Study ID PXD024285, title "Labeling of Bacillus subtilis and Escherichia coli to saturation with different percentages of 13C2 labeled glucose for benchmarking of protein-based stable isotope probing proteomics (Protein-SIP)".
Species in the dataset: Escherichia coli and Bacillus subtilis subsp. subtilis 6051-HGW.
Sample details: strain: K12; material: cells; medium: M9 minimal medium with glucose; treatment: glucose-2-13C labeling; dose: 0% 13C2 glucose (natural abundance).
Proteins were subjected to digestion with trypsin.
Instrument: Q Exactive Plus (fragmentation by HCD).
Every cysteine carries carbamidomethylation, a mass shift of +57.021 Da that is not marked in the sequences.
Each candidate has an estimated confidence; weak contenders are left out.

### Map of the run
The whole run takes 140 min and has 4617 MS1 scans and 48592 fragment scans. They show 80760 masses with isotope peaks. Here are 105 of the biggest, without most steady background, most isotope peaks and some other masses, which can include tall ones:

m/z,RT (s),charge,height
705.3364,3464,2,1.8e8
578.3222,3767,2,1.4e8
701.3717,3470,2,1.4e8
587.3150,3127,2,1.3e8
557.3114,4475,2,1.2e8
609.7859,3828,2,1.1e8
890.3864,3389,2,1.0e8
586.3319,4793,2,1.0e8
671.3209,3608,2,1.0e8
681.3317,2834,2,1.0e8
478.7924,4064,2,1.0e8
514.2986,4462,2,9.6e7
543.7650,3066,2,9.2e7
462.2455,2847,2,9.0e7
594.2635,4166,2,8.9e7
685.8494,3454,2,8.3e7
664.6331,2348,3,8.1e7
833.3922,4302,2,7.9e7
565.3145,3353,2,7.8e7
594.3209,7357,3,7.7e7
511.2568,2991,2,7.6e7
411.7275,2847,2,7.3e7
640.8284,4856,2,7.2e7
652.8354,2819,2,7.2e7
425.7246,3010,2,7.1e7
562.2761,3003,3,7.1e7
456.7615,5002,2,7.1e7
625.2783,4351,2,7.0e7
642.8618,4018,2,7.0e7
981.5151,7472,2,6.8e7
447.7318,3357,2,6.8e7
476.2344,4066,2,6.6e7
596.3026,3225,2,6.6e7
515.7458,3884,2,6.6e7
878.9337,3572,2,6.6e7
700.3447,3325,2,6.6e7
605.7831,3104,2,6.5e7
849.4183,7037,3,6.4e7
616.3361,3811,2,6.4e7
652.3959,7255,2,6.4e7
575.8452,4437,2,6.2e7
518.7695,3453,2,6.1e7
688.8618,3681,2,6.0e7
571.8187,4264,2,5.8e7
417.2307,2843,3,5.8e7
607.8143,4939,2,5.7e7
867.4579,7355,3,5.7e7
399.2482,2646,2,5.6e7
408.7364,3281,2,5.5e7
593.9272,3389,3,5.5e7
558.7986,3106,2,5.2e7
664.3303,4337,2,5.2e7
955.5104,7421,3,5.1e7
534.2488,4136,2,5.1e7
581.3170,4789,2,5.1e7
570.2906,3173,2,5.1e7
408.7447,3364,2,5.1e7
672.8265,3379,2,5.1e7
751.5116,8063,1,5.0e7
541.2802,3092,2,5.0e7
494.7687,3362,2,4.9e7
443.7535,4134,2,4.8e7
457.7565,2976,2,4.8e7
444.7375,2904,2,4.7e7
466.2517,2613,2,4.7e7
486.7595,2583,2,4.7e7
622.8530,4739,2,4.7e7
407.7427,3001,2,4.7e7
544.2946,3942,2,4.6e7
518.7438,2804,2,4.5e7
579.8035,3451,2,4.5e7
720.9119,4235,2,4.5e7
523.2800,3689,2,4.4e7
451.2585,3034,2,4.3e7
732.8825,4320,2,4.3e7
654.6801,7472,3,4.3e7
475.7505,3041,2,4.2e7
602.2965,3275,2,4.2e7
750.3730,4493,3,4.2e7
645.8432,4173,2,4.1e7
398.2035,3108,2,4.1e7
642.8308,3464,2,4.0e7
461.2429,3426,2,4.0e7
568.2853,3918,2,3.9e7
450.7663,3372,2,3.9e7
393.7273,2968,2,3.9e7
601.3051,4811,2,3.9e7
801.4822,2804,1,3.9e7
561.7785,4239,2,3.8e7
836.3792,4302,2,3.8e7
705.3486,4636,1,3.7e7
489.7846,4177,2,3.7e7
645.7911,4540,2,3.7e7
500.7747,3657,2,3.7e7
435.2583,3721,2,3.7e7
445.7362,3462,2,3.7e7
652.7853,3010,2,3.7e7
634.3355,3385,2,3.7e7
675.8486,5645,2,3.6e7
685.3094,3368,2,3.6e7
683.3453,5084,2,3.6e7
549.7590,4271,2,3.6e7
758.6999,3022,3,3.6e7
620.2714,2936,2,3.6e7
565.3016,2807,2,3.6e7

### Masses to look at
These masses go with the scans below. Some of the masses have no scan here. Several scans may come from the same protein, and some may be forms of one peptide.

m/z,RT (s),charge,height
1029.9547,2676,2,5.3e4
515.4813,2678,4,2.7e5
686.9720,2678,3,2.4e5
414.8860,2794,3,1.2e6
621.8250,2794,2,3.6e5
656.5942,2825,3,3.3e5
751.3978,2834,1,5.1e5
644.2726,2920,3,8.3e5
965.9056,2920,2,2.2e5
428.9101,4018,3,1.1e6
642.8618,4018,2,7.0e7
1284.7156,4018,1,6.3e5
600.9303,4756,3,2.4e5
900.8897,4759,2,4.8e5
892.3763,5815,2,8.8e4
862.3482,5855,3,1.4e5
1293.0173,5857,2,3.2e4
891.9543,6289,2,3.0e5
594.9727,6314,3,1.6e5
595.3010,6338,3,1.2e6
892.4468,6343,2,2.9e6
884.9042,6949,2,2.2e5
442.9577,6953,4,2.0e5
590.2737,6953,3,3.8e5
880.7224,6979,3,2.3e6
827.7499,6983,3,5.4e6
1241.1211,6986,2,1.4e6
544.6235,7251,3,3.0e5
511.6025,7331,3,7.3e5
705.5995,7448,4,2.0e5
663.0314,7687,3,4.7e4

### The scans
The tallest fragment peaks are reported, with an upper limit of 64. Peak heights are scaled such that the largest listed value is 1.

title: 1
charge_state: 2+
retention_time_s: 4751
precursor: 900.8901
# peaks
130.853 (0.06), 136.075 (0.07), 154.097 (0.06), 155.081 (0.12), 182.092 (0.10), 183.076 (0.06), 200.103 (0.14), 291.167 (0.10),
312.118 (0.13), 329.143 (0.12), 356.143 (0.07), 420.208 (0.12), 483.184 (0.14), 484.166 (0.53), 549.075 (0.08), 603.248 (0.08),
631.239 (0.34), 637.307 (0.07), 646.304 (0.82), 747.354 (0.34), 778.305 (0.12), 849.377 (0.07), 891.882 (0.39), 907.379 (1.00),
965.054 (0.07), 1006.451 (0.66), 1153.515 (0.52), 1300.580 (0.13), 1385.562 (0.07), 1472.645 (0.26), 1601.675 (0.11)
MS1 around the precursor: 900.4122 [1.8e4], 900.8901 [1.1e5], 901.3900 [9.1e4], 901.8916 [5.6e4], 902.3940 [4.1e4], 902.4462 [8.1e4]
Call: QAEGDFFVCTPEEGSK (prob. 99%)
Protein: Quinone-dependent D-lactate dehydrogenase (dld, P06149)
Peaks accounted for:
  182.092 b2-H2O
  183.076 b2-NH3
  200.103 b2
  291.167 y3
  312.118 b3-NH3
  329.143 b3
  356.143 PEE internal
  420.208 y4
  483.184 b5-H2O
  484.166 b5-NH3
  631.239 b6-NH3
  646.304 y6
  747.354 y7
  778.305 b7-NH3
  891.882 precursor-H2O²⁺
  907.379 y8
  1006.451 y9
  1153.515 y10
  1300.580 y11
  1472.645 y13
  1601.675 y14

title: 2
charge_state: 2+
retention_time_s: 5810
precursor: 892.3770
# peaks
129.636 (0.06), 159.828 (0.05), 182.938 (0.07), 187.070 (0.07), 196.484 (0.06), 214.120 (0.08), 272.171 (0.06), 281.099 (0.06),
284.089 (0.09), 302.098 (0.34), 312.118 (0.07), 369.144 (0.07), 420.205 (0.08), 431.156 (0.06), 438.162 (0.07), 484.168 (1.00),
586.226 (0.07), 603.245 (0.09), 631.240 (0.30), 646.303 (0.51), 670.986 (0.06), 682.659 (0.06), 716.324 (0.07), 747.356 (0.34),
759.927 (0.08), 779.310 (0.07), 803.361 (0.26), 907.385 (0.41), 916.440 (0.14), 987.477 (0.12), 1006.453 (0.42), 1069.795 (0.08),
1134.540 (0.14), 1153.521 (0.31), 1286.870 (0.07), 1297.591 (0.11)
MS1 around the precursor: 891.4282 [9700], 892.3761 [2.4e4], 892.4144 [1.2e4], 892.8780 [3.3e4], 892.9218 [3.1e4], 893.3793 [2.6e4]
Relative to scan 1, this peptide measures about 17.03 Da lighter. The peaks in common include that scan's y4, y6, y7, y8, y9 and y10. Moved by the same mass: that scan's b3 to 312.118.
Call: (-17.03)-QAEGDFFVCTPEEGSK (prob. 99%)
Protein: Quinone-dependent D-lactate dehydrogenase (dld, P06149)
Peaks accounted for:
  187.070 EG internal
  284.089 EGD-H2O internal
  302.098 EGD internal
  312.118 b3
  369.144 b4
  420.205 y4
  484.168 b5
  603.245 a6
  631.240 b6
  646.303 y6
  747.356 y7
  907.385 y8
  1006.453 y9
  1153.521 y10

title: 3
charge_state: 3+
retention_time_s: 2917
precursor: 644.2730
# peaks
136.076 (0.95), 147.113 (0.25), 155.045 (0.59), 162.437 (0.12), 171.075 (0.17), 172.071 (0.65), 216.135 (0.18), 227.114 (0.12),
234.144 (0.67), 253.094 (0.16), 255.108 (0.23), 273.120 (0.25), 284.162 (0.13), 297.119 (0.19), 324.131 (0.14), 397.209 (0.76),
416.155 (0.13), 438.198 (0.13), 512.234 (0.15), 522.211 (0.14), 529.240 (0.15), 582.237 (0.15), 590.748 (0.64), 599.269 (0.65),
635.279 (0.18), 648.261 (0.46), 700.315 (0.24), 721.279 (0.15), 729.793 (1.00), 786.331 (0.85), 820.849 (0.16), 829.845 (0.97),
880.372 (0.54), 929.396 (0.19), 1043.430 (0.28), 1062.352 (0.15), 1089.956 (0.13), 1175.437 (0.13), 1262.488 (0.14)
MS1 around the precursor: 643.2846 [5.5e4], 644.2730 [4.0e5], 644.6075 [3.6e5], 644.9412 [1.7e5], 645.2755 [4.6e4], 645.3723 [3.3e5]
Call: GNTSLYDHNDNTSDYSK (prob. 99%)
Protein: Protease 7 (ompT, P09169) (or a close relative)
Peaks accounted for:
  136.076 Imm-Y
  147.113 y1
  155.045 b2-NH3
  172.071 b2
  216.135 y2-H2O
  234.144 y2
  253.094 DH internal
  255.108 b3-H2O
  273.120 b3
  397.209 y3
  416.155 YDH internal
  512.234 y4
  522.211 y9²⁺
  529.240 LYDH internal
  582.237 y5-NH3
  590.748 y10²⁺
  599.269 y5
  648.261 y11²⁺
  700.315 y6
  721.279 y12-NH3²⁺
  729.793 y12²⁺
  786.331 y13²⁺
  820.849 y14-H2O²⁺
  829.845 y14²⁺
  880.372 y15²⁺
  929.396 y8
  1043.430 y9

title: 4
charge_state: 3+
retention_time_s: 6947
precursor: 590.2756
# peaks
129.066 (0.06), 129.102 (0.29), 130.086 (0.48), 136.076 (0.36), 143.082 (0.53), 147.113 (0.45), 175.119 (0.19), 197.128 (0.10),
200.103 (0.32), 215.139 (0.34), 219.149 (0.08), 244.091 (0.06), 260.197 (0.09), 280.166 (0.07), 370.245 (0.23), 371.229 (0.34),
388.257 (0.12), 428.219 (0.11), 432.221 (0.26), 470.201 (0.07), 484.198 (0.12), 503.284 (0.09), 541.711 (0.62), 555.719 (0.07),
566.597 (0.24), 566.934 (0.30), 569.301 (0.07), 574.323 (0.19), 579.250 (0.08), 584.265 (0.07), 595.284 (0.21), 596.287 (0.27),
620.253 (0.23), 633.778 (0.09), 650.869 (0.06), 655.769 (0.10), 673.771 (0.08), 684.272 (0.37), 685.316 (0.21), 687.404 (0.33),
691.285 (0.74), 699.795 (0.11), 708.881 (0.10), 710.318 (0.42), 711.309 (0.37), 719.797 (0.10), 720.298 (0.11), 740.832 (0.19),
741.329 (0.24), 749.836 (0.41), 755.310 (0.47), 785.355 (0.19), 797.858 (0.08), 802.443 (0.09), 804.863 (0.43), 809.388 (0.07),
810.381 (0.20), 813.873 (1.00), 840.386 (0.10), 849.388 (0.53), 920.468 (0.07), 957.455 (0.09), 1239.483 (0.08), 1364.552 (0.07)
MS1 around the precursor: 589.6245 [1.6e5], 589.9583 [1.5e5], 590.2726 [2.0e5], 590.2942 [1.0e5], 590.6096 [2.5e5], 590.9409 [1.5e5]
Call: AAGAELVGMEDLADQIK + a calcium ion in place of two protons (+37.947 Da) (site open) (prob. 90%)
Protein: Large ribosomal subunit protein uL1 (rplA, P0A7L2)
Peaks accounted for:
  129.066 AG internal
  129.102 y1-H2O
  130.086 y1-NH3
  143.082 b2
  147.113 y1
  200.103 b3
  244.091 DQ internal
  260.197 y2
  370.245 y3-H2O
  371.229 y3-NH3
  388.257 y3
  503.284 y4
  566.597 y16³⁺
  566.934 y16³⁺ iso1
  574.323 y5
  579.250 y10²⁺
  584.265 precursor-H2O³⁺
  685.316 y12²⁺
  687.404 y6
  740.832 y13-H2O²⁺
  741.329 y13-NH3²⁺
  749.836 y13²⁺
  785.355 y14²⁺
  802.443 y7
  804.863 y15-H2O²⁺
  813.873 y15²⁺
  840.386 y16-H2O²⁺
  849.388 y16²⁺

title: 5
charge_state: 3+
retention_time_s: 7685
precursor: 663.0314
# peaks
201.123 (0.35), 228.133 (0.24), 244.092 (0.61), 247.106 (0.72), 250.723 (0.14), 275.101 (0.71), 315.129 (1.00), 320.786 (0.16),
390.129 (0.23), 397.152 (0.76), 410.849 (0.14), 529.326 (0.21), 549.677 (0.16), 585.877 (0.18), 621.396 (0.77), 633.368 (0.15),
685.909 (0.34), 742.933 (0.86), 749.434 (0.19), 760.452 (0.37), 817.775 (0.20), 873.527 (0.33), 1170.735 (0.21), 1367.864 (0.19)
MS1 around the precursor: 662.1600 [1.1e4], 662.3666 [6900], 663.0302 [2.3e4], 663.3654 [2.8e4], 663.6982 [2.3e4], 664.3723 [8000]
Call: (-17.03)-QYDINEAIALLKELATAK (prob. 99%)
Protein: Large ribosomal subunit protein uL1 (rplA, P0A7L2)
Peaks accounted for:
  201.123 y2-NH3
  228.133 IN internal
  244.092 NE internal
  247.106 a2
  275.101 b2
  315.129 NEA internal
  390.129 b3
  529.326 y10²⁺
  585.877 y11²⁺
  621.396 y12²⁺
  685.909 y13²⁺
  742.933 y14²⁺
  760.452 y7
  873.527 y8
  1170.735 y11

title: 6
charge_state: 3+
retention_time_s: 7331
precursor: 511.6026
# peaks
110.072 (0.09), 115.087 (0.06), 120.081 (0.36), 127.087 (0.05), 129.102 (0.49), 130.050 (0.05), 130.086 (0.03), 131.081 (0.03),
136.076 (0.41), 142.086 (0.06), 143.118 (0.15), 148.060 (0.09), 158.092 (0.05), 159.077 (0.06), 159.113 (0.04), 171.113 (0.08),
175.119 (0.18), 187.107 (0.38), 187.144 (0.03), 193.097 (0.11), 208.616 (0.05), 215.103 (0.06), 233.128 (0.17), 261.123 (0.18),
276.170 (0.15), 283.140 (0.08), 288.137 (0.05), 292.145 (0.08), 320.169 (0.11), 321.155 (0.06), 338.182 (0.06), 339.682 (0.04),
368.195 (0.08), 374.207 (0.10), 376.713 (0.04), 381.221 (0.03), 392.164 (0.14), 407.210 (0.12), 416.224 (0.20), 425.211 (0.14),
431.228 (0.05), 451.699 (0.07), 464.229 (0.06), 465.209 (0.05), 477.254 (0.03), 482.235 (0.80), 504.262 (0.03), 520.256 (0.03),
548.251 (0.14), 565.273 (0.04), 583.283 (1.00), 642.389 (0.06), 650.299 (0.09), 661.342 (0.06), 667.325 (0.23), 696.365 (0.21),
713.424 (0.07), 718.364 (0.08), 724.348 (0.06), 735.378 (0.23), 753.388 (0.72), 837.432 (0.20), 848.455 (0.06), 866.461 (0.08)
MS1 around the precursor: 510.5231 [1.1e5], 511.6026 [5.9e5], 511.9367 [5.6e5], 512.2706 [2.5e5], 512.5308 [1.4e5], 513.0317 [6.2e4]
Call: FKMPYIGLTGSYR (prob. 99%)
Protein: Protease 7 (ompT, P09169)
Peaks accounted for:
  120.081 Imm-F
  131.081 TG-CO internal
  136.076 Imm-Y
  143.118 IG-CO internal
  158.092 y1-NH3
  159.077 TG internal
  171.113 IG internal
  175.119 y1
  233.128 PY-CO internal
  261.123 PY internal
  276.170 b2
  283.140 y5-H2O²⁺
  292.145 y5²⁺
  320.169 y2-H2O
  321.155 y2-NH3
  338.182 y2
  339.682 y6-H2O²⁺
  368.195 y7-H2O²⁺
  374.207 PYI internal
  392.164 MPY internal
  407.210 b3
  425.211 y3
  431.228 PYIG internal
  464.229 y4-H2O
  465.209 y4-NH3
  482.235 y4
  504.262 b4
  520.256 KMPY internal
  565.273 y5-H2O
  583.283 y5
  650.299 b5-NH3
  667.325 b5
  696.365 y6
  735.378 y7-H2O
  753.388 y7
  837.432 b7
  848.455 y8-H2O

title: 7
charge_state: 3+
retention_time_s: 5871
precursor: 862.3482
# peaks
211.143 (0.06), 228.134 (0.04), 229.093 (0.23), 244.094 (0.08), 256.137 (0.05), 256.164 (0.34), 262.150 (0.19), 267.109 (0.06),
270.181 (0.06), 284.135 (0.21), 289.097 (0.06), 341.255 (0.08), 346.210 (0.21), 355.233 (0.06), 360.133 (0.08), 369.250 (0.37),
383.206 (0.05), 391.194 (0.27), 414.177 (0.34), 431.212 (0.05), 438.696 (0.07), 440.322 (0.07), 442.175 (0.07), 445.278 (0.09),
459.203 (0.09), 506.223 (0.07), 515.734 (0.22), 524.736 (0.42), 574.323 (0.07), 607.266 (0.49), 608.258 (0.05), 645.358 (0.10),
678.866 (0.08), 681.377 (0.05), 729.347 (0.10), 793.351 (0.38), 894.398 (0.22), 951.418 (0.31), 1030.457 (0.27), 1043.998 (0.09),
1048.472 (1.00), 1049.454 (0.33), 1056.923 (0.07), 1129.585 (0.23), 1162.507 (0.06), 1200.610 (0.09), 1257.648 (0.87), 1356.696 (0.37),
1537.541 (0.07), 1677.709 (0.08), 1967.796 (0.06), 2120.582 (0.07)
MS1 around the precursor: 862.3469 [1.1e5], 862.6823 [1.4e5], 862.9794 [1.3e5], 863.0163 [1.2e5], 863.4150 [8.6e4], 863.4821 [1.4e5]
Call: GGNMVDQDWMDSSNPGTWTDESR (prob. 99%)
Protein: Protease 7 (ompT, P09169)
Peaks accounted for:
  229.093 b3
  244.094 DQ internal
  262.150 y2
  360.133 b4
  391.194 y3
  438.696 y7-H2O²⁺
  442.175 b5-NH3
  459.203 b5
  506.223 y4
  515.734 y9-H2O²⁺
  524.736 y9²⁺
  607.266 y5
  793.351 y6
  894.398 y7
  951.418 y8
  1030.457 y9-H2O
  1048.472 y9
  1162.507 y10
  1537.541 b14
Another precursor seems to contribute: VGVIVGAEQQVAEVAQK/2 at m/z 862.98, with b3 256.164, y3 346.210, b4 369.250, y4 445.278, y5 574.323, y6 645.358, y10 1129.585, y12 1257.648

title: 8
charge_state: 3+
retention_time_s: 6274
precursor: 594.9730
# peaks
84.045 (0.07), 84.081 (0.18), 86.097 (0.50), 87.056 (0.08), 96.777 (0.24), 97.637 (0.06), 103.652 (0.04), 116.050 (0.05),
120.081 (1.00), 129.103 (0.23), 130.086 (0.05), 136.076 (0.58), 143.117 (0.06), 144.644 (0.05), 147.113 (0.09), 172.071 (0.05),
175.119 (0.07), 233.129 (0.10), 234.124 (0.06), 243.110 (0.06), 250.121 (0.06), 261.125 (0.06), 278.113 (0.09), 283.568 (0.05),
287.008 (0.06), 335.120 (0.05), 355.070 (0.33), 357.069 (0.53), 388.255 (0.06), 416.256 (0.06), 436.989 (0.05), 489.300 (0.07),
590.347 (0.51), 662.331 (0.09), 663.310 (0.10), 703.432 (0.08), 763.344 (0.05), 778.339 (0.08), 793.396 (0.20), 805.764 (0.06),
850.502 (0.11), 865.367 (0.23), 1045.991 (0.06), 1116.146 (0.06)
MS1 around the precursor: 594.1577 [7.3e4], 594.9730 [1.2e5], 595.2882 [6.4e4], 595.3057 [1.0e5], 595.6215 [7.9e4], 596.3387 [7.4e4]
Call: NGAGIENYNFITTAGLK (prob. 99%)
Protein: Protease 7 (ompT, P09169) (or a close relative)
Peaks accounted for:
  84.045 Imm-E-H2O
  84.081 Imm-K-NH3
  86.097 Imm-L/I
  87.056 a1
  120.081 Imm-F
  129.103 y1-H2O
  130.086 y1-NH3
  136.076 Imm-Y
  147.113 y1
  172.071 b2
  243.110 b3
  278.113 NY internal
  388.255 y4
  489.300 y5
  590.347 y6
  703.432 y7
  850.502 y8

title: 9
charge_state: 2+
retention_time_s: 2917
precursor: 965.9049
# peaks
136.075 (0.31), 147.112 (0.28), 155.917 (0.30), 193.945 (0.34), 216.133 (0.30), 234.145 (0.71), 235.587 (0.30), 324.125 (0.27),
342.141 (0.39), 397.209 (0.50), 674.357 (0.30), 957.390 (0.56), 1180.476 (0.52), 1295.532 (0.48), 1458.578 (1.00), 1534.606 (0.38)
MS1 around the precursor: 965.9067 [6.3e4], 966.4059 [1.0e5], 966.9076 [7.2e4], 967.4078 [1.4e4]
The same neutral mass as scan 3, at another charge and at about the same time. Shared peaks include that scan's y1, y2 and y3.
Call: GNTSLYDHNDNTSDYSK (prob. 90%)
Protein: Protease 7 (ompT, P09169) (or a close relative)
Peaks accounted for:
  136.075 Imm-Y
  147.112 y1
  216.133 y2-H2O
  234.145 y2
  342.141 b4-H2O
  397.209 y3
  957.390 precursor-NH3²⁺
  1180.476 y10
  1458.578 y12
  1534.606 b14

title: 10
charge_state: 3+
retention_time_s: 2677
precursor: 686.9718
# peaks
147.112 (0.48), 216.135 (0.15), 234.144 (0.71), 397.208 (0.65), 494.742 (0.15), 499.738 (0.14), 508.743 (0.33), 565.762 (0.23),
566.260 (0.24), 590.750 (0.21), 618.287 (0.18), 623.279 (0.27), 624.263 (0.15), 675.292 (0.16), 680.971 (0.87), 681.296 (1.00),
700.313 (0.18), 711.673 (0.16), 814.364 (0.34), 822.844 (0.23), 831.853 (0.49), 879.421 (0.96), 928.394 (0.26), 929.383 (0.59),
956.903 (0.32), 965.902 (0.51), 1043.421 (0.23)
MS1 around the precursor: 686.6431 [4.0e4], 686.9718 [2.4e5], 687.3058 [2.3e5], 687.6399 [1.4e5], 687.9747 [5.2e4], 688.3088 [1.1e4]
Relative to scan 3, the neutral mass is about 128.10 Da heavier. Recurring here: that scan's y1, y2, y3, y6, y8, y9 and y10²⁺.
Call: KGNTSLYDHNDNTSDYSK (prob. 99%)
Protein: Protease 7 (ompT, P09169) (or a close relative)
Peaks accounted for:
  147.112 y1
  216.135 y2-H2O
  234.144 y2
  397.208 y3
  499.738 b9-H2O²⁺
  508.743 b9²⁺
  565.762 b10²⁺
  566.260 b10²⁺ iso1
  590.750 y10²⁺
  623.279 b11²⁺
  680.971 precursor-H2O³⁺
  681.296 precursor-NH3³⁺
  700.313 y6
  814.364 y7
  822.844 b15-H2O²⁺
  831.853 b15²⁺
  879.421 b8
  928.394 y16-H2O²⁺
  929.383 y8
  956.903 b17²⁺
  965.902 y17²⁺
  1043.421 y9

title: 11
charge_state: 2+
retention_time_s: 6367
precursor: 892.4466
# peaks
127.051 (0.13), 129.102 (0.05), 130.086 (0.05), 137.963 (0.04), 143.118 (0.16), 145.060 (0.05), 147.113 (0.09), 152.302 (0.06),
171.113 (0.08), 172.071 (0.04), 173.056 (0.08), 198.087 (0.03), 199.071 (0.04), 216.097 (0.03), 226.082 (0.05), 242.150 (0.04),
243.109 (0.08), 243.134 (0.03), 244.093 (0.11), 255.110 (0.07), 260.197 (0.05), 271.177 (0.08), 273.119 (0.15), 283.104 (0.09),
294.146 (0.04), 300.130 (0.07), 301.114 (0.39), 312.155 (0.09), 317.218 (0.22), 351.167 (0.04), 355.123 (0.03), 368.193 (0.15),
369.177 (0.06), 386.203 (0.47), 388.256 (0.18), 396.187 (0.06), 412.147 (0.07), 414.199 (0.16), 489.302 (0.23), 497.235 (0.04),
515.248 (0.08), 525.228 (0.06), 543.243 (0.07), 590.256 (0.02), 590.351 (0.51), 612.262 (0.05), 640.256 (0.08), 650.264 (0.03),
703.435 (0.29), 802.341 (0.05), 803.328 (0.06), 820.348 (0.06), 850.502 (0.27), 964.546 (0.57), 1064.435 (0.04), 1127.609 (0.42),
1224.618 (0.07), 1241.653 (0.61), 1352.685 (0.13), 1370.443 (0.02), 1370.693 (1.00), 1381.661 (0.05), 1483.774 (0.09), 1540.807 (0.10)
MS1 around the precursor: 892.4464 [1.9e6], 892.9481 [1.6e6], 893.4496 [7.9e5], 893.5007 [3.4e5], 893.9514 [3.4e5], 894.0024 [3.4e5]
Against scan 8, the neutral mass is about 0.98 Da heavier. The peaks in common include scan 8's y1, y4, y5, y6, y7 and y8. Moved by the same mass: scan 8's b2 to 173.056, b3 to 244.093.
Call: N(+0.98)GAGIENYNFITTAGLK (prob. 98%)
Protein: Protease 7 (ompT, P09169) (or a close relative)
Peaks accounted for:
  129.102 y1-H2O
  130.086 y1-NH3
  143.118 GI-CO internal
  145.060 a2
  147.113 y1
  171.113 GI internal
  173.056 b2
  216.097 a3
  226.082 b3-H2O
  242.150 AGI internal
  243.134 IE internal
  244.093 b3
  260.197 y2
  273.119 a4
  283.104 b4-H2O
  301.114 b4
  317.218 y3
  386.203 a5
  388.256 y4
  396.187 b5-H2O
  414.199 b5
  489.302 y5
  515.248 a6
  525.228 b6-H2O
  543.243 b6
  590.351 y6
  640.256 b7-NH3
  703.435 y7
  802.341 b8-H2O
  803.328 b8-NH3
  820.348 b8
  850.502 y8
  964.546 y9
  1064.435 b10-NH3
  1127.609 y10
  1224.618 y11-NH3
  1241.653 y11
  1352.685 y12-H2O
  1370.693 y12
  1483.774 y13
  1540.807 y14

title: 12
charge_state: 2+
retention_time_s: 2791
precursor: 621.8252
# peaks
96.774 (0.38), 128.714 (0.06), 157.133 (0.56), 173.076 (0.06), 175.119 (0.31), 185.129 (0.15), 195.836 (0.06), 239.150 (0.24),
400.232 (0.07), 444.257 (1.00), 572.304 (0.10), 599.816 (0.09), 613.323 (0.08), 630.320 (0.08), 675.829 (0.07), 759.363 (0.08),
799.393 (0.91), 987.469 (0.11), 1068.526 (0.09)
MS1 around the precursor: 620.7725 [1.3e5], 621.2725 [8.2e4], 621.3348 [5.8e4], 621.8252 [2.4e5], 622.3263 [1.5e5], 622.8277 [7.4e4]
Call: VRDIEADTPAR (prob. 99%)
Protein: Quinone-dependent D-lactate dehydrogenase (dld, P06149)
Peaks accounted for:
  175.119 y1
  239.150 b2-NH3
  444.257 y4
  613.323 b5
  630.320 y6
  759.363 y7
  799.393 b7
  987.469 y9
  1068.526 b10

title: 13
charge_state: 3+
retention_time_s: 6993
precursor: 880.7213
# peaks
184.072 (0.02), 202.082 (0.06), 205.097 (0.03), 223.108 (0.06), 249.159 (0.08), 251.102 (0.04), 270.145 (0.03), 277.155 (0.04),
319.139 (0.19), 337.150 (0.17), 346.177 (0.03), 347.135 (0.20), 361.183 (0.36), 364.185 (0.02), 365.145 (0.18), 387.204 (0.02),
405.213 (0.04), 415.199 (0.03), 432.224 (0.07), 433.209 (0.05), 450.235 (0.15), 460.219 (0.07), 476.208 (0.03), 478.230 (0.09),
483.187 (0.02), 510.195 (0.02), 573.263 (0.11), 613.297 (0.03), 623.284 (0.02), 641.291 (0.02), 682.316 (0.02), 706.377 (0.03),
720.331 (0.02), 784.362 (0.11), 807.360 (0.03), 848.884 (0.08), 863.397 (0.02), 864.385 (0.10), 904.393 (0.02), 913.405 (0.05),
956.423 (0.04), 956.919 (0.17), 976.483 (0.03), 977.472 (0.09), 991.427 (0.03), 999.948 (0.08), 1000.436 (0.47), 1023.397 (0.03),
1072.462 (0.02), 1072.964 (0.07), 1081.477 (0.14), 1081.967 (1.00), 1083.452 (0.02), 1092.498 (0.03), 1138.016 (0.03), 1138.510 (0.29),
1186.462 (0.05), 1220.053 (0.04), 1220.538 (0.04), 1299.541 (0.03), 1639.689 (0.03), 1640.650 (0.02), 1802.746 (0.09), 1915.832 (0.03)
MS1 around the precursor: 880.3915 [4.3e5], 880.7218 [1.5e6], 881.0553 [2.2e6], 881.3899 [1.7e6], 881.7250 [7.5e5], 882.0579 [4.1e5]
Call: GGSYIYSSEEGFRDDIGSFPN(+0.98)GER (prob. 99%)
Protein: Protease 7 (ompT, P09169)
Peaks accounted for:
  184.072 b3-H2O
  202.082 b3
  205.097 GF internal
  223.108 SY-CO internal
  249.159 YI-CO internal
  251.102 SY internal
  277.155 YI internal
  337.150 a4
  346.177 SYI-H2O internal
  347.135 b4-H2O
  361.183 y3
  364.185 SYI internal
  365.145 b4
  405.213 IGSF internal
  450.235 a5
  460.219 b5-H2O
  476.208 y4
  478.230 b5
  573.263 y5
  613.297 a6
  623.284 b6-H2O
  641.291 b6
  682.316 y12²⁺
  720.331 y6
  784.362 y14²⁺
  807.360 y7
  848.884 y15²⁺
  864.385 y8
  904.393 y16-H2O²⁺
  913.405 y16²⁺
  956.919 y17²⁺
  977.472 y9
  991.427 y18-H2O²⁺
  1000.436 y18²⁺
  1072.964 y19-H2O²⁺
  1081.967 y19²⁺
  1092.498 y10
  1138.510 y20²⁺

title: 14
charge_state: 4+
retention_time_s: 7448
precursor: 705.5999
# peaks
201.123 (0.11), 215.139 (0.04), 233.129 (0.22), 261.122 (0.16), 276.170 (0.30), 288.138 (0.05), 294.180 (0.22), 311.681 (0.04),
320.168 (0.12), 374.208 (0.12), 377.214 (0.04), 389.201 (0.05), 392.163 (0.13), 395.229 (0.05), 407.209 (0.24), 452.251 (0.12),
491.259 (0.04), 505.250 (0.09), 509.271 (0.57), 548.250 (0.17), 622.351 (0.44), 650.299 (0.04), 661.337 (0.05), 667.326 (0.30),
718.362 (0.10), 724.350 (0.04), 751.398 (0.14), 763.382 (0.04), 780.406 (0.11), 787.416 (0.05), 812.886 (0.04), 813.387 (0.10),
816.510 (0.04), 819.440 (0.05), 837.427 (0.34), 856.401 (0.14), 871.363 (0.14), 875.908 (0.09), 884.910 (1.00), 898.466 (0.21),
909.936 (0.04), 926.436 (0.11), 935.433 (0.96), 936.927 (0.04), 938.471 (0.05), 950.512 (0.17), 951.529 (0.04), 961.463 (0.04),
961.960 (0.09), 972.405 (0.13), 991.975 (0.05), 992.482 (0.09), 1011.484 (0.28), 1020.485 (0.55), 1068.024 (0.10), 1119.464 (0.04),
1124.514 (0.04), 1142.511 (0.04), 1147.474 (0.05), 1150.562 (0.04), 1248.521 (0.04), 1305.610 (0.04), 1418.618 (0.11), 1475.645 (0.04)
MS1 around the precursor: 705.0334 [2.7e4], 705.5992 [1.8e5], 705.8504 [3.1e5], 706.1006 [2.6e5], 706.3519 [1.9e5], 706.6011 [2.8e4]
Relative to scan 6, the neutral mass is about 1286.58 Da heavier. Shared peaks include scan 6's b2, b3, b5 and b7. Shifted by that mass, divided by the ion's charge: scan 6's y5²⁺ to 935.433 (y16²⁺ here).
Call: FKMPYIGLTGSYRYEDFELGGTFK (prob. 99%)
Protein: Protease 7 (ompT, P09169)
Peaks accounted for:
  215.139 LT internal
  233.129 PY-CO internal
  261.122 PY internal
  276.170 b2
  294.180 y2
  311.681 y6²⁺
  374.208 PYI internal
  377.214 y3-H2O
  389.201 b3-H2O
  392.163 MPY internal
  395.229 y3
  407.209 b3
  452.251 y4
  491.259 y5-H2O
  505.250 MPYI internal
  509.271 y5
  622.351 y6
  650.299 b5-NH3
  667.326 b5
  718.362 y19³⁺
  751.398 y7
  763.382 b6-NH3
  780.406 b6
  812.886 y13²⁺
  837.427 b7
  856.401 y14²⁺
  875.908 y15-H2O²⁺
  884.910 y15²⁺
  898.466 y8
  926.436 y16-H2O²⁺
  935.433 y16²⁺
  950.512 b8
  961.463 b16²⁺
  961.960 b16²⁺ iso1
  991.975 y17²⁺
  992.482 y17²⁺ iso1
  1011.484 y18-H2O²⁺
  1020.485 y18²⁺
  1068.024 y19-H2O²⁺
  1124.514 y10-H2O
  1305.610 y11

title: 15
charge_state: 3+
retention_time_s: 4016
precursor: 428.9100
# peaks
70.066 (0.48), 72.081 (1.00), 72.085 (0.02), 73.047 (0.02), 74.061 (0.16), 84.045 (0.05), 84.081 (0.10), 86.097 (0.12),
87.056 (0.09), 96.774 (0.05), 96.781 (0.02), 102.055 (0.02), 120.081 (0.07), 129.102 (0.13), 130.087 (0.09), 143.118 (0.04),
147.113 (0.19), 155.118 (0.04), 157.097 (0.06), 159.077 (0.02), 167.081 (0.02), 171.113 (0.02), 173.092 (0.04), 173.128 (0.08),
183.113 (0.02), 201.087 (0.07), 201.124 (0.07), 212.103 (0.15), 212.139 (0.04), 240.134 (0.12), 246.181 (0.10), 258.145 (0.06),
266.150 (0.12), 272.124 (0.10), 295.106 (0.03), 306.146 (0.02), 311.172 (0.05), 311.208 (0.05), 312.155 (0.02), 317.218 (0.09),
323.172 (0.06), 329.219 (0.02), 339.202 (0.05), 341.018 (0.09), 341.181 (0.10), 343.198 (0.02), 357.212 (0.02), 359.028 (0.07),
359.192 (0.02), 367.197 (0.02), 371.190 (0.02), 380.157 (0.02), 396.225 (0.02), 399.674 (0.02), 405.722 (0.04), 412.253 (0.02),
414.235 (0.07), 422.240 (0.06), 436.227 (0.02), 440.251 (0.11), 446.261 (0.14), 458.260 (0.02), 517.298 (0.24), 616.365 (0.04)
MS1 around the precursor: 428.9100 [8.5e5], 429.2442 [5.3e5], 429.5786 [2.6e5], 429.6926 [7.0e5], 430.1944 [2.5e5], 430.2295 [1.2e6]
Call: VGTVTPNVAEAVK (prob. 99%)
Protein: Large ribosomal subunit protein uL1 (rplA, P0A7L2)
Peaks accounted for:
  70.066 Imm-P
  72.081 Imm-V
  74.061 y1²⁺
  84.045 Imm-E-H2O
  84.081 Imm-K-NH3
  87.056 Imm-N
  102.055 Imm-E
  129.102 a2
  130.087 y1-NH3
  143.118 VA-CO internal
  147.113 y1
  157.097 b2
  159.077 GT internal
  171.113 VA internal
  173.092 AE-CO internal
  173.128 TV-CO internal
  183.113 TV-H2O internal
  201.087 AE internal
  201.124 TV internal
  212.103 PN internal
  240.134 b3-H2O
  246.181 y2
  258.145 b3
  272.124 AEA internal
  311.172 PNV internal
  317.218 y3
  329.219 a4
  339.202 b4-H2O
  343.198 y10³⁺
  357.212 b4
  359.192 GTVT internal
  371.190 VAEA internal
  405.722 y8-NH3²⁺
  414.235 y8²⁺
  440.251 b5-H2O
  446.261 y4
  458.260 b5
  517.298 y5
  616.365 y6

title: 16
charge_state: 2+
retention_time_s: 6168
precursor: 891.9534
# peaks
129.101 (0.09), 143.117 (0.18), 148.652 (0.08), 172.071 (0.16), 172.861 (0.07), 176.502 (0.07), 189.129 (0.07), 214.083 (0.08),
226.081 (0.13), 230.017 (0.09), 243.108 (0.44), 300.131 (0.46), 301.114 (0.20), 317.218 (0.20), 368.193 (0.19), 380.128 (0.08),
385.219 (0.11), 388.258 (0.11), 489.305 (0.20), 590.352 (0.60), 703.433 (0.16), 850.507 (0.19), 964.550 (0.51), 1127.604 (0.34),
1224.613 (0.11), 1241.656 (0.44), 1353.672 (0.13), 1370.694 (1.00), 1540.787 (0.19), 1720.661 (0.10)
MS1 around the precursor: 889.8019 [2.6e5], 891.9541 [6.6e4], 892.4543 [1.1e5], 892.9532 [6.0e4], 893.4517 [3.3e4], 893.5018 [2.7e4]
Same neutral mass as scan 8, in a different charge state, but 2 min earlier. The peaks in common include scan 8's b2, b3, y4, y5, y6, y7 and y8.
Call: NGAGIENYNFITTAGLK (prob. 99%)
Protein: Protease 7 (ompT, P09169) (or a close relative)
Peaks accounted for:
  129.101 y1-H2O
  172.071 b2
  226.081 b3-NH3
  243.108 b3
  300.131 b4
  317.218 y3
  388.258 y4
  489.305 y5
  590.352 y6
  703.433 y7
  850.507 y8
  964.550 y9
  1127.604 y10
  1224.613 y11-NH3
  1241.656 y11
  1353.672 y12-NH3
  1370.694 y12
  1540.787 y14

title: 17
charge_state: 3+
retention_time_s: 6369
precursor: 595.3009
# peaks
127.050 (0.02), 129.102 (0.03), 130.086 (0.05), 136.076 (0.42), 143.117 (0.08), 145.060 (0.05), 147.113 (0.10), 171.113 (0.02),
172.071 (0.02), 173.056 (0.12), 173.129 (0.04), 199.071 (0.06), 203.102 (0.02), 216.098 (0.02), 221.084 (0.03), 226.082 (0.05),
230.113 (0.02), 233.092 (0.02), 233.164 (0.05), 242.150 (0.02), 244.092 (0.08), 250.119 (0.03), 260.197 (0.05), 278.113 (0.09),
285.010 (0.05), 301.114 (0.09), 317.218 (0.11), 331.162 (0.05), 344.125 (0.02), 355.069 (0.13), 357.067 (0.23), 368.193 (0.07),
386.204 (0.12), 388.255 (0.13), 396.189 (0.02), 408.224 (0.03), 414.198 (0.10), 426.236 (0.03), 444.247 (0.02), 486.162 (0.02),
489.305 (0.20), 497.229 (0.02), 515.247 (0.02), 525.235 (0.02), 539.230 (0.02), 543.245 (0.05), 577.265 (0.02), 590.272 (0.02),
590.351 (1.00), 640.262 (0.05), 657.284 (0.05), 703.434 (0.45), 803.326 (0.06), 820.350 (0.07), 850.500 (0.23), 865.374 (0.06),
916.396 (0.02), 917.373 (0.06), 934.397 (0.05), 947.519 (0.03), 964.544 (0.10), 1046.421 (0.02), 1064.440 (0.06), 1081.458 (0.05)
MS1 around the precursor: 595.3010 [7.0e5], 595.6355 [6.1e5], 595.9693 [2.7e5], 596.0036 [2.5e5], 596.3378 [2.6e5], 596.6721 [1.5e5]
Same neutral mass as scan 11, in a different charge state and at about the same time. Shared peaks include that scan's y2, y3, y4, y5, y6, y7, y8 and y9.
Call: N(+0.98)GAGIENYNFITTAGLK (prob. 98%)
Protein: Protease 7 (ompT, P09169) (or a close relative)
Peaks accounted for:
  129.102 y1-H2O
  130.086 y1-NH3
  136.076 Imm-Y
  143.117 GI-CO internal
  145.060 a2
  147.113 y1
  171.113 GI internal
  173.056 b2
  203.102 TT internal
  216.098 a3
  226.082 b3-H2O
  230.113 TAG internal
  242.150 AGI internal
  244.092 b3
  250.119 NY-CO internal
  260.197 y2
  278.113 NY internal
  301.114 b4
  317.218 y3
  331.162 TTAG internal
  386.204 a5
  388.255 y4
  396.189 b5-H2O
  414.198 b5
  489.305 y5
  515.247 a6
  525.235 b6-H2O
  543.245 b6
  590.351 y6
  640.262 b7-NH3
  657.284 b7
  703.434 y7
  803.326 b8-NH3
  820.350 b8
  850.500 y8
  934.397 b9
  947.519 y9-NH3
  964.544 y9
  1064.440 b10-NH3
  1081.458 b10

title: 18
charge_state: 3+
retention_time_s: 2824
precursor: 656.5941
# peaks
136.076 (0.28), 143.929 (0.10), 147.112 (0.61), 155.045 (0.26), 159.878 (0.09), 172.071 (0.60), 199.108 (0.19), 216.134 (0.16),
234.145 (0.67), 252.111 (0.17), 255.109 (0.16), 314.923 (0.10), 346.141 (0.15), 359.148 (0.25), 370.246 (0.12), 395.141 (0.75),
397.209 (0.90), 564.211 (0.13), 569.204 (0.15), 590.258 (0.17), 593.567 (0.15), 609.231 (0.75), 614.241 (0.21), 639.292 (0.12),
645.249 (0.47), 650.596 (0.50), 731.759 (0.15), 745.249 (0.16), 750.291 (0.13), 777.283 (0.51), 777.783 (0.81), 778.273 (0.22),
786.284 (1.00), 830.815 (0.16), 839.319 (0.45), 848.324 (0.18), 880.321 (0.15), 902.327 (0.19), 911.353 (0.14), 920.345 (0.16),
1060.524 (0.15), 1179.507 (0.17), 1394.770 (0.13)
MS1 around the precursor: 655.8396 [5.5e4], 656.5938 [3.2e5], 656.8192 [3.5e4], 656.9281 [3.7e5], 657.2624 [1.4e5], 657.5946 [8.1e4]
Call: GNTSLYDHNNNTSDYSK and a calcium ion in place of two protons (+37.947 Da), position not fixed by the fragments (prob. 40%)
Protein: Protease 7 (ompT, P09169), if the peptide is right
Peaks accounted for:
  136.076 Imm-Y
  147.112 y1
  155.045 b2-NH3
  172.071 b2
  199.108 y3²⁺
  216.134 y2-H2O
  234.145 y2
  252.111 HN internal
  255.109 b3-H2O
  397.209 y3
  569.204 b10-NH3²⁺
  590.258 y10²⁺
  650.596 precursor-H2O³⁺
  777.283 b14-H2O²⁺
  777.783 b14-NH3²⁺
  786.284 b14²⁺
  839.319 y14-H2O²⁺
  848.324 y14²⁺
  902.327 b16-H2O²⁺
  1179.507 y10

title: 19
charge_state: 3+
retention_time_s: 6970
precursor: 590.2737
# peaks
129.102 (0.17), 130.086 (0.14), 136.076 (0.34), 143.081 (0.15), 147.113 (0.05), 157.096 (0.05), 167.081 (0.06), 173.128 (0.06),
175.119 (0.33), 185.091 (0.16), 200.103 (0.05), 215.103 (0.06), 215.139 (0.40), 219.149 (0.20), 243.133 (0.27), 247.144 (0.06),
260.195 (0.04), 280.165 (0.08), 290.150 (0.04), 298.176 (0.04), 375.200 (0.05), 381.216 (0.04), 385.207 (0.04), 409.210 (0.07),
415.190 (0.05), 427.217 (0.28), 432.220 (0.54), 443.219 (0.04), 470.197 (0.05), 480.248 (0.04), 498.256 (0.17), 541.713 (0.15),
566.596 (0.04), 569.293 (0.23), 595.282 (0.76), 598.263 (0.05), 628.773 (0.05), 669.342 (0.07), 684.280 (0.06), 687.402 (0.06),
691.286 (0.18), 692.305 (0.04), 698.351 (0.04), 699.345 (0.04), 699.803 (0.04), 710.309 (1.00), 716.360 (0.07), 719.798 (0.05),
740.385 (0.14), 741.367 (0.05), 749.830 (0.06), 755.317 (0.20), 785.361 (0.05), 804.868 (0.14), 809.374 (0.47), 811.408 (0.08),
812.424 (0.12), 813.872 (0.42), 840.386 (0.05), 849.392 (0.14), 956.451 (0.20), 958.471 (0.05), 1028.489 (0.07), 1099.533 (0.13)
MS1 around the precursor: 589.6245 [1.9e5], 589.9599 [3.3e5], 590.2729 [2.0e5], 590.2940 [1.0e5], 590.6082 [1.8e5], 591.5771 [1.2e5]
Same precursor as scan 4 and at about the same time. A modification may sit on another residue here, which would move the fragments between the two sites. Recurring here: that scan's y1, y2, y6, y13²⁺, y14²⁺, y15²⁺, y16²⁺ and y16³⁺.
Call: AAGAELVGMEDLADQIK, carrying a calcium ion in place of two protons (+37.947 Da) at an undetermined site (prob. 90%)
Protein: Large ribosomal subunit protein uL1 (rplA, P0A7L2)
Peaks accounted for:
  129.102 y1-H2O
  130.086 y1-NH3
  143.081 b2
  147.113 y1
  200.103 b3
  260.195 y2
  566.596 y16³⁺
  628.773 y11²⁺
  687.402 y6
  749.830 y13²⁺
  785.361 y14²⁺
  804.868 y15-H2O²⁺
  813.872 y15²⁺
  840.386 y7
  849.392 y16²⁺

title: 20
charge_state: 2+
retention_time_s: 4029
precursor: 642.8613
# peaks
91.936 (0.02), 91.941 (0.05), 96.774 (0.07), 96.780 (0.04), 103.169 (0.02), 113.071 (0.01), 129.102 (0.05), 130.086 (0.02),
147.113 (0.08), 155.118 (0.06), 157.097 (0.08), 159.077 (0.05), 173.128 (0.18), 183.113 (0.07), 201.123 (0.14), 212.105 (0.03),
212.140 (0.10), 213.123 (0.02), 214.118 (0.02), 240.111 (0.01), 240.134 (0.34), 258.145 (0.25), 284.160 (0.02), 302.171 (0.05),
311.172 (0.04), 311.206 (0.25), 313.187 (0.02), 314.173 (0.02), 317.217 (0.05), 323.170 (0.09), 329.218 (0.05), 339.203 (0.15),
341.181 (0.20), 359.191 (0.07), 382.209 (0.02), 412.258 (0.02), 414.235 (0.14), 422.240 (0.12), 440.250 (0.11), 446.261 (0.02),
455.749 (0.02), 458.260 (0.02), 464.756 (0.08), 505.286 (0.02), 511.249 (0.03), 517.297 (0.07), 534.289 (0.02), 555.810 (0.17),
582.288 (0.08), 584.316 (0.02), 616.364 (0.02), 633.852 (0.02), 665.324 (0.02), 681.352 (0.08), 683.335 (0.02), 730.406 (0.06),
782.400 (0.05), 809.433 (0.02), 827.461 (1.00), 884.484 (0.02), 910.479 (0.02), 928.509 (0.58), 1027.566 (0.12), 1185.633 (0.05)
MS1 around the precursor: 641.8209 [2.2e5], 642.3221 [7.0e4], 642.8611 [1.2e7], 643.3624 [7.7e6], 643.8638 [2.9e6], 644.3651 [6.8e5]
Same neutral mass as scan 15, at another charge and at about the same time. The peaks in common include scan 15's b3, b5, y1, y3, y4, y5, y6 and y8²⁺.
Call: VGTVTPNVAEAVK (prob. 99%)
Protein: Large ribosomal subunit protein uL1 (rplA, P0A7L2)
Peaks accounted for:
  129.102 a2
  130.086 y1-NH3
  147.113 y1
  157.097 b2
  159.077 GT internal
  173.128 TV-CO internal
  183.113 TV-H2O internal
  201.123 TV internal
  214.118 NV internal
  240.134 b3-H2O
  258.145 b3
  284.160 TVT-H2O internal
  302.171 TVT internal
  311.172 PNV internal
  317.217 y3
  339.203 b4-H2O
  359.191 GTVT internal
  382.209 PNVA internal
  414.235 y8²⁺
  440.250 b5-H2O
  446.261 y4
  455.749 y9-H2O²⁺
  458.260 b5
  464.756 y9²⁺
  505.286 y10-H2O²⁺
  511.249 PNVAE internal
  517.297 y5
  555.810 y11-H2O²⁺
  582.288 PNVAEA internal
  584.316 y12-H2O²⁺
  616.364 y6
  633.852 precursor-H2O²⁺
  730.406 y7
  827.461 y8
  928.509 y9
  1027.566 y10
  1185.633 y12

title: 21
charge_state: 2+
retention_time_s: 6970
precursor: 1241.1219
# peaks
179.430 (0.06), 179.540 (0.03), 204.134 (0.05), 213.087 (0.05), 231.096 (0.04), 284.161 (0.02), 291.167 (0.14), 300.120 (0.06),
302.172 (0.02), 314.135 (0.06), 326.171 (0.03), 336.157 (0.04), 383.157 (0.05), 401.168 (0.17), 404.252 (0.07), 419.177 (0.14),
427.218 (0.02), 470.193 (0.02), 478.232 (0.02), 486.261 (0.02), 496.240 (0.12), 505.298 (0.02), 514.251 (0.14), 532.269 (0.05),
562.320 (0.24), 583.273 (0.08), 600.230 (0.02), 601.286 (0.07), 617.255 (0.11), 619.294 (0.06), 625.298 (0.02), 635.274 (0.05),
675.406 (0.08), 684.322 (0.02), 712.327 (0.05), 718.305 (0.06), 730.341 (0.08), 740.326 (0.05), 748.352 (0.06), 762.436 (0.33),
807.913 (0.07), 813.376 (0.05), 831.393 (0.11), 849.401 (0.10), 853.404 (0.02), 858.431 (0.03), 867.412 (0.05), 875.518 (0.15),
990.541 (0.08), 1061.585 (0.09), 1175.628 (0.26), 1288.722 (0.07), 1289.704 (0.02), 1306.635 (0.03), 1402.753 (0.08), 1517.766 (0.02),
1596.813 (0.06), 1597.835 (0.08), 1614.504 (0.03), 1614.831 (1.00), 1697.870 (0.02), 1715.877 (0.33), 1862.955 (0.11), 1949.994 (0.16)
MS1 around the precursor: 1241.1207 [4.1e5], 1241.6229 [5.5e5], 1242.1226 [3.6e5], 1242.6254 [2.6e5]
Call: STETLSFTPDNINADISLGTLSGK (prob. 99%)
Protein: Protease 7 (ompT, P09169)
Peaks accounted for:
  204.134 y2
  213.087 PD internal
  231.096 TE internal
  284.161 TLS-H2O internal
  291.167 y3
  300.120 b3-H2O
  302.172 TLS internal
  314.135 TPD internal
  336.157 SFT internal
  401.168 b4-H2O
  404.252 y4
  419.177 b4
  505.298 y5
  514.251 b5-H2O
  532.269 b5
  562.320 y6
  601.286 b6-H2O
  619.294 b6
  625.298 PDNINA internal
  675.406 y7
  748.352 b7-H2O
  762.436 y8
  807.913 y16²⁺
  849.401 b8-H2O
  867.412 b8
  875.518 y9
  990.541 y10
  1061.585 y11
  1175.628 y12
  1288.722 y13
  1402.753 y14
  1517.766 y15
  1596.813 y16-H2O
  1614.831 y16
  1697.870 y17-H2O
  1715.877 y17
  1862.955 y18
  1949.994 y19

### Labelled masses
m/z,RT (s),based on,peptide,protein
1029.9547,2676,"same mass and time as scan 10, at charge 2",KGNTSLYDHNDNTSDYSK,ompT (or a close relative)
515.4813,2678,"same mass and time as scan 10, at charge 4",KGNTSLYDHNDNTSDYSK,ompT (or a close relative)
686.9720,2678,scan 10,KGNTSLYDHNDNTSDYSK,ompT (or a close relative)
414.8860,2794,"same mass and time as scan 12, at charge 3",VRDIEADTPAR,dld
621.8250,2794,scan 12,VRDIEADTPAR,dld
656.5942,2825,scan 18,GNTSLYDHNNNTSDYSK with a calcium ion in place of two protons (+37.947 Da) (unlocalised) (only a guess),"ompT, if the peptide is right"
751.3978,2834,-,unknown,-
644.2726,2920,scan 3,GNTSLYDHNDNTSDYSK,ompT (or a close relative)
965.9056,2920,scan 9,GNTSLYDHNDNTSDYSK,ompT (or a close relative)
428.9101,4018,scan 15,VGTVTPNVAEAVK,rplA
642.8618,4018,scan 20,VGTVTPNVAEAVK,rplA
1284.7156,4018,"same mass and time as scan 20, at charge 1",VGTVTPNVAEAVK,rplA
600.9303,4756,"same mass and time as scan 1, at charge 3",QAEGDFFVCTPEEGSK,dld
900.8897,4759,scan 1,QAEGDFFVCTPEEGSK,dld
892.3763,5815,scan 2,(-17.03)-QAEGDFFVCTPEEGSK,dld
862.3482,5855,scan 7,GGNMVDQDWMDSSNPGTWTDESR,ompT
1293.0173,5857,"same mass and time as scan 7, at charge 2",GGNMVDQDWMDSSNPGTWTDESR,ompT
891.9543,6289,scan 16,NGAGIENYNFITTAGLK,ompT (or a close relative)
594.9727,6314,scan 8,NGAGIENYNFITTAGLK,ompT (or a close relative)
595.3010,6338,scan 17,N(+0.98)GAGIENYNFITTAGLK,ompT (or a close relative)
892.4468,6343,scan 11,N(+0.98)GAGIENYNFITTAGLK,ompT (or a close relative)
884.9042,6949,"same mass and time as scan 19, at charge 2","AAGAELVGMEDLADQIK plus a calcium ion in place of two protons (+37.947 Da), site not determined",rplA
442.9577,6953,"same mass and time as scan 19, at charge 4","AAGAELVGMEDLADQIK, carrying a calcium ion in place of two protons (+37.947 Da) at an undetermined site",rplA
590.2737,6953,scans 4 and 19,AAGAELVGMEDLADQIK with a calcium ion in place of two protons (+37.947 Da); the site is not settled,rplA
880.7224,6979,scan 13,GGSYIYSSEEGFRDDIGSFPN(+0.98)GER,ompT
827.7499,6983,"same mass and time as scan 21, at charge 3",STETLSFTPDNINADISLGTLSGK,ompT
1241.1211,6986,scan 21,STETLSFTPDNINADISLGTLSGK,ompT
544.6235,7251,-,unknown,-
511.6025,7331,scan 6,FKMPYIGLTGSYR,ompT
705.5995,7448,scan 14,FKMPYIGLTGSYRYEDFELGGTFK,ompT
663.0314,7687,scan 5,(-17.03)-QYDINEAIALLKELATAK,rplA

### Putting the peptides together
- Scans 1, 2 and 12: 2 peptides of Quinone-dependent D-lactate dehydrogenase (dld, P06149). These scans cover residues 232-242 and 414-429 of its 571 residues.
- Scans 3, 6, 7, 8, 9, 10, 11, 13, 14, 16, 17 and 21: 8 peptides of Protease 7 (ompT, P09169). These scans cover residues 21-44, 98-120, 165-188, 196-219 and 280-314 of its 317 residues. 3 of the peptides could also come from a close relative. Scan 18 may belong here too.
- Scans 4, 5, 15, 19 and 20: 3 peptides of Large ribosomal subunit protein uL1 (rplA, P0A7L2). These scans cover residues 20-37, 89-105 and 142-154 of its 234 residues.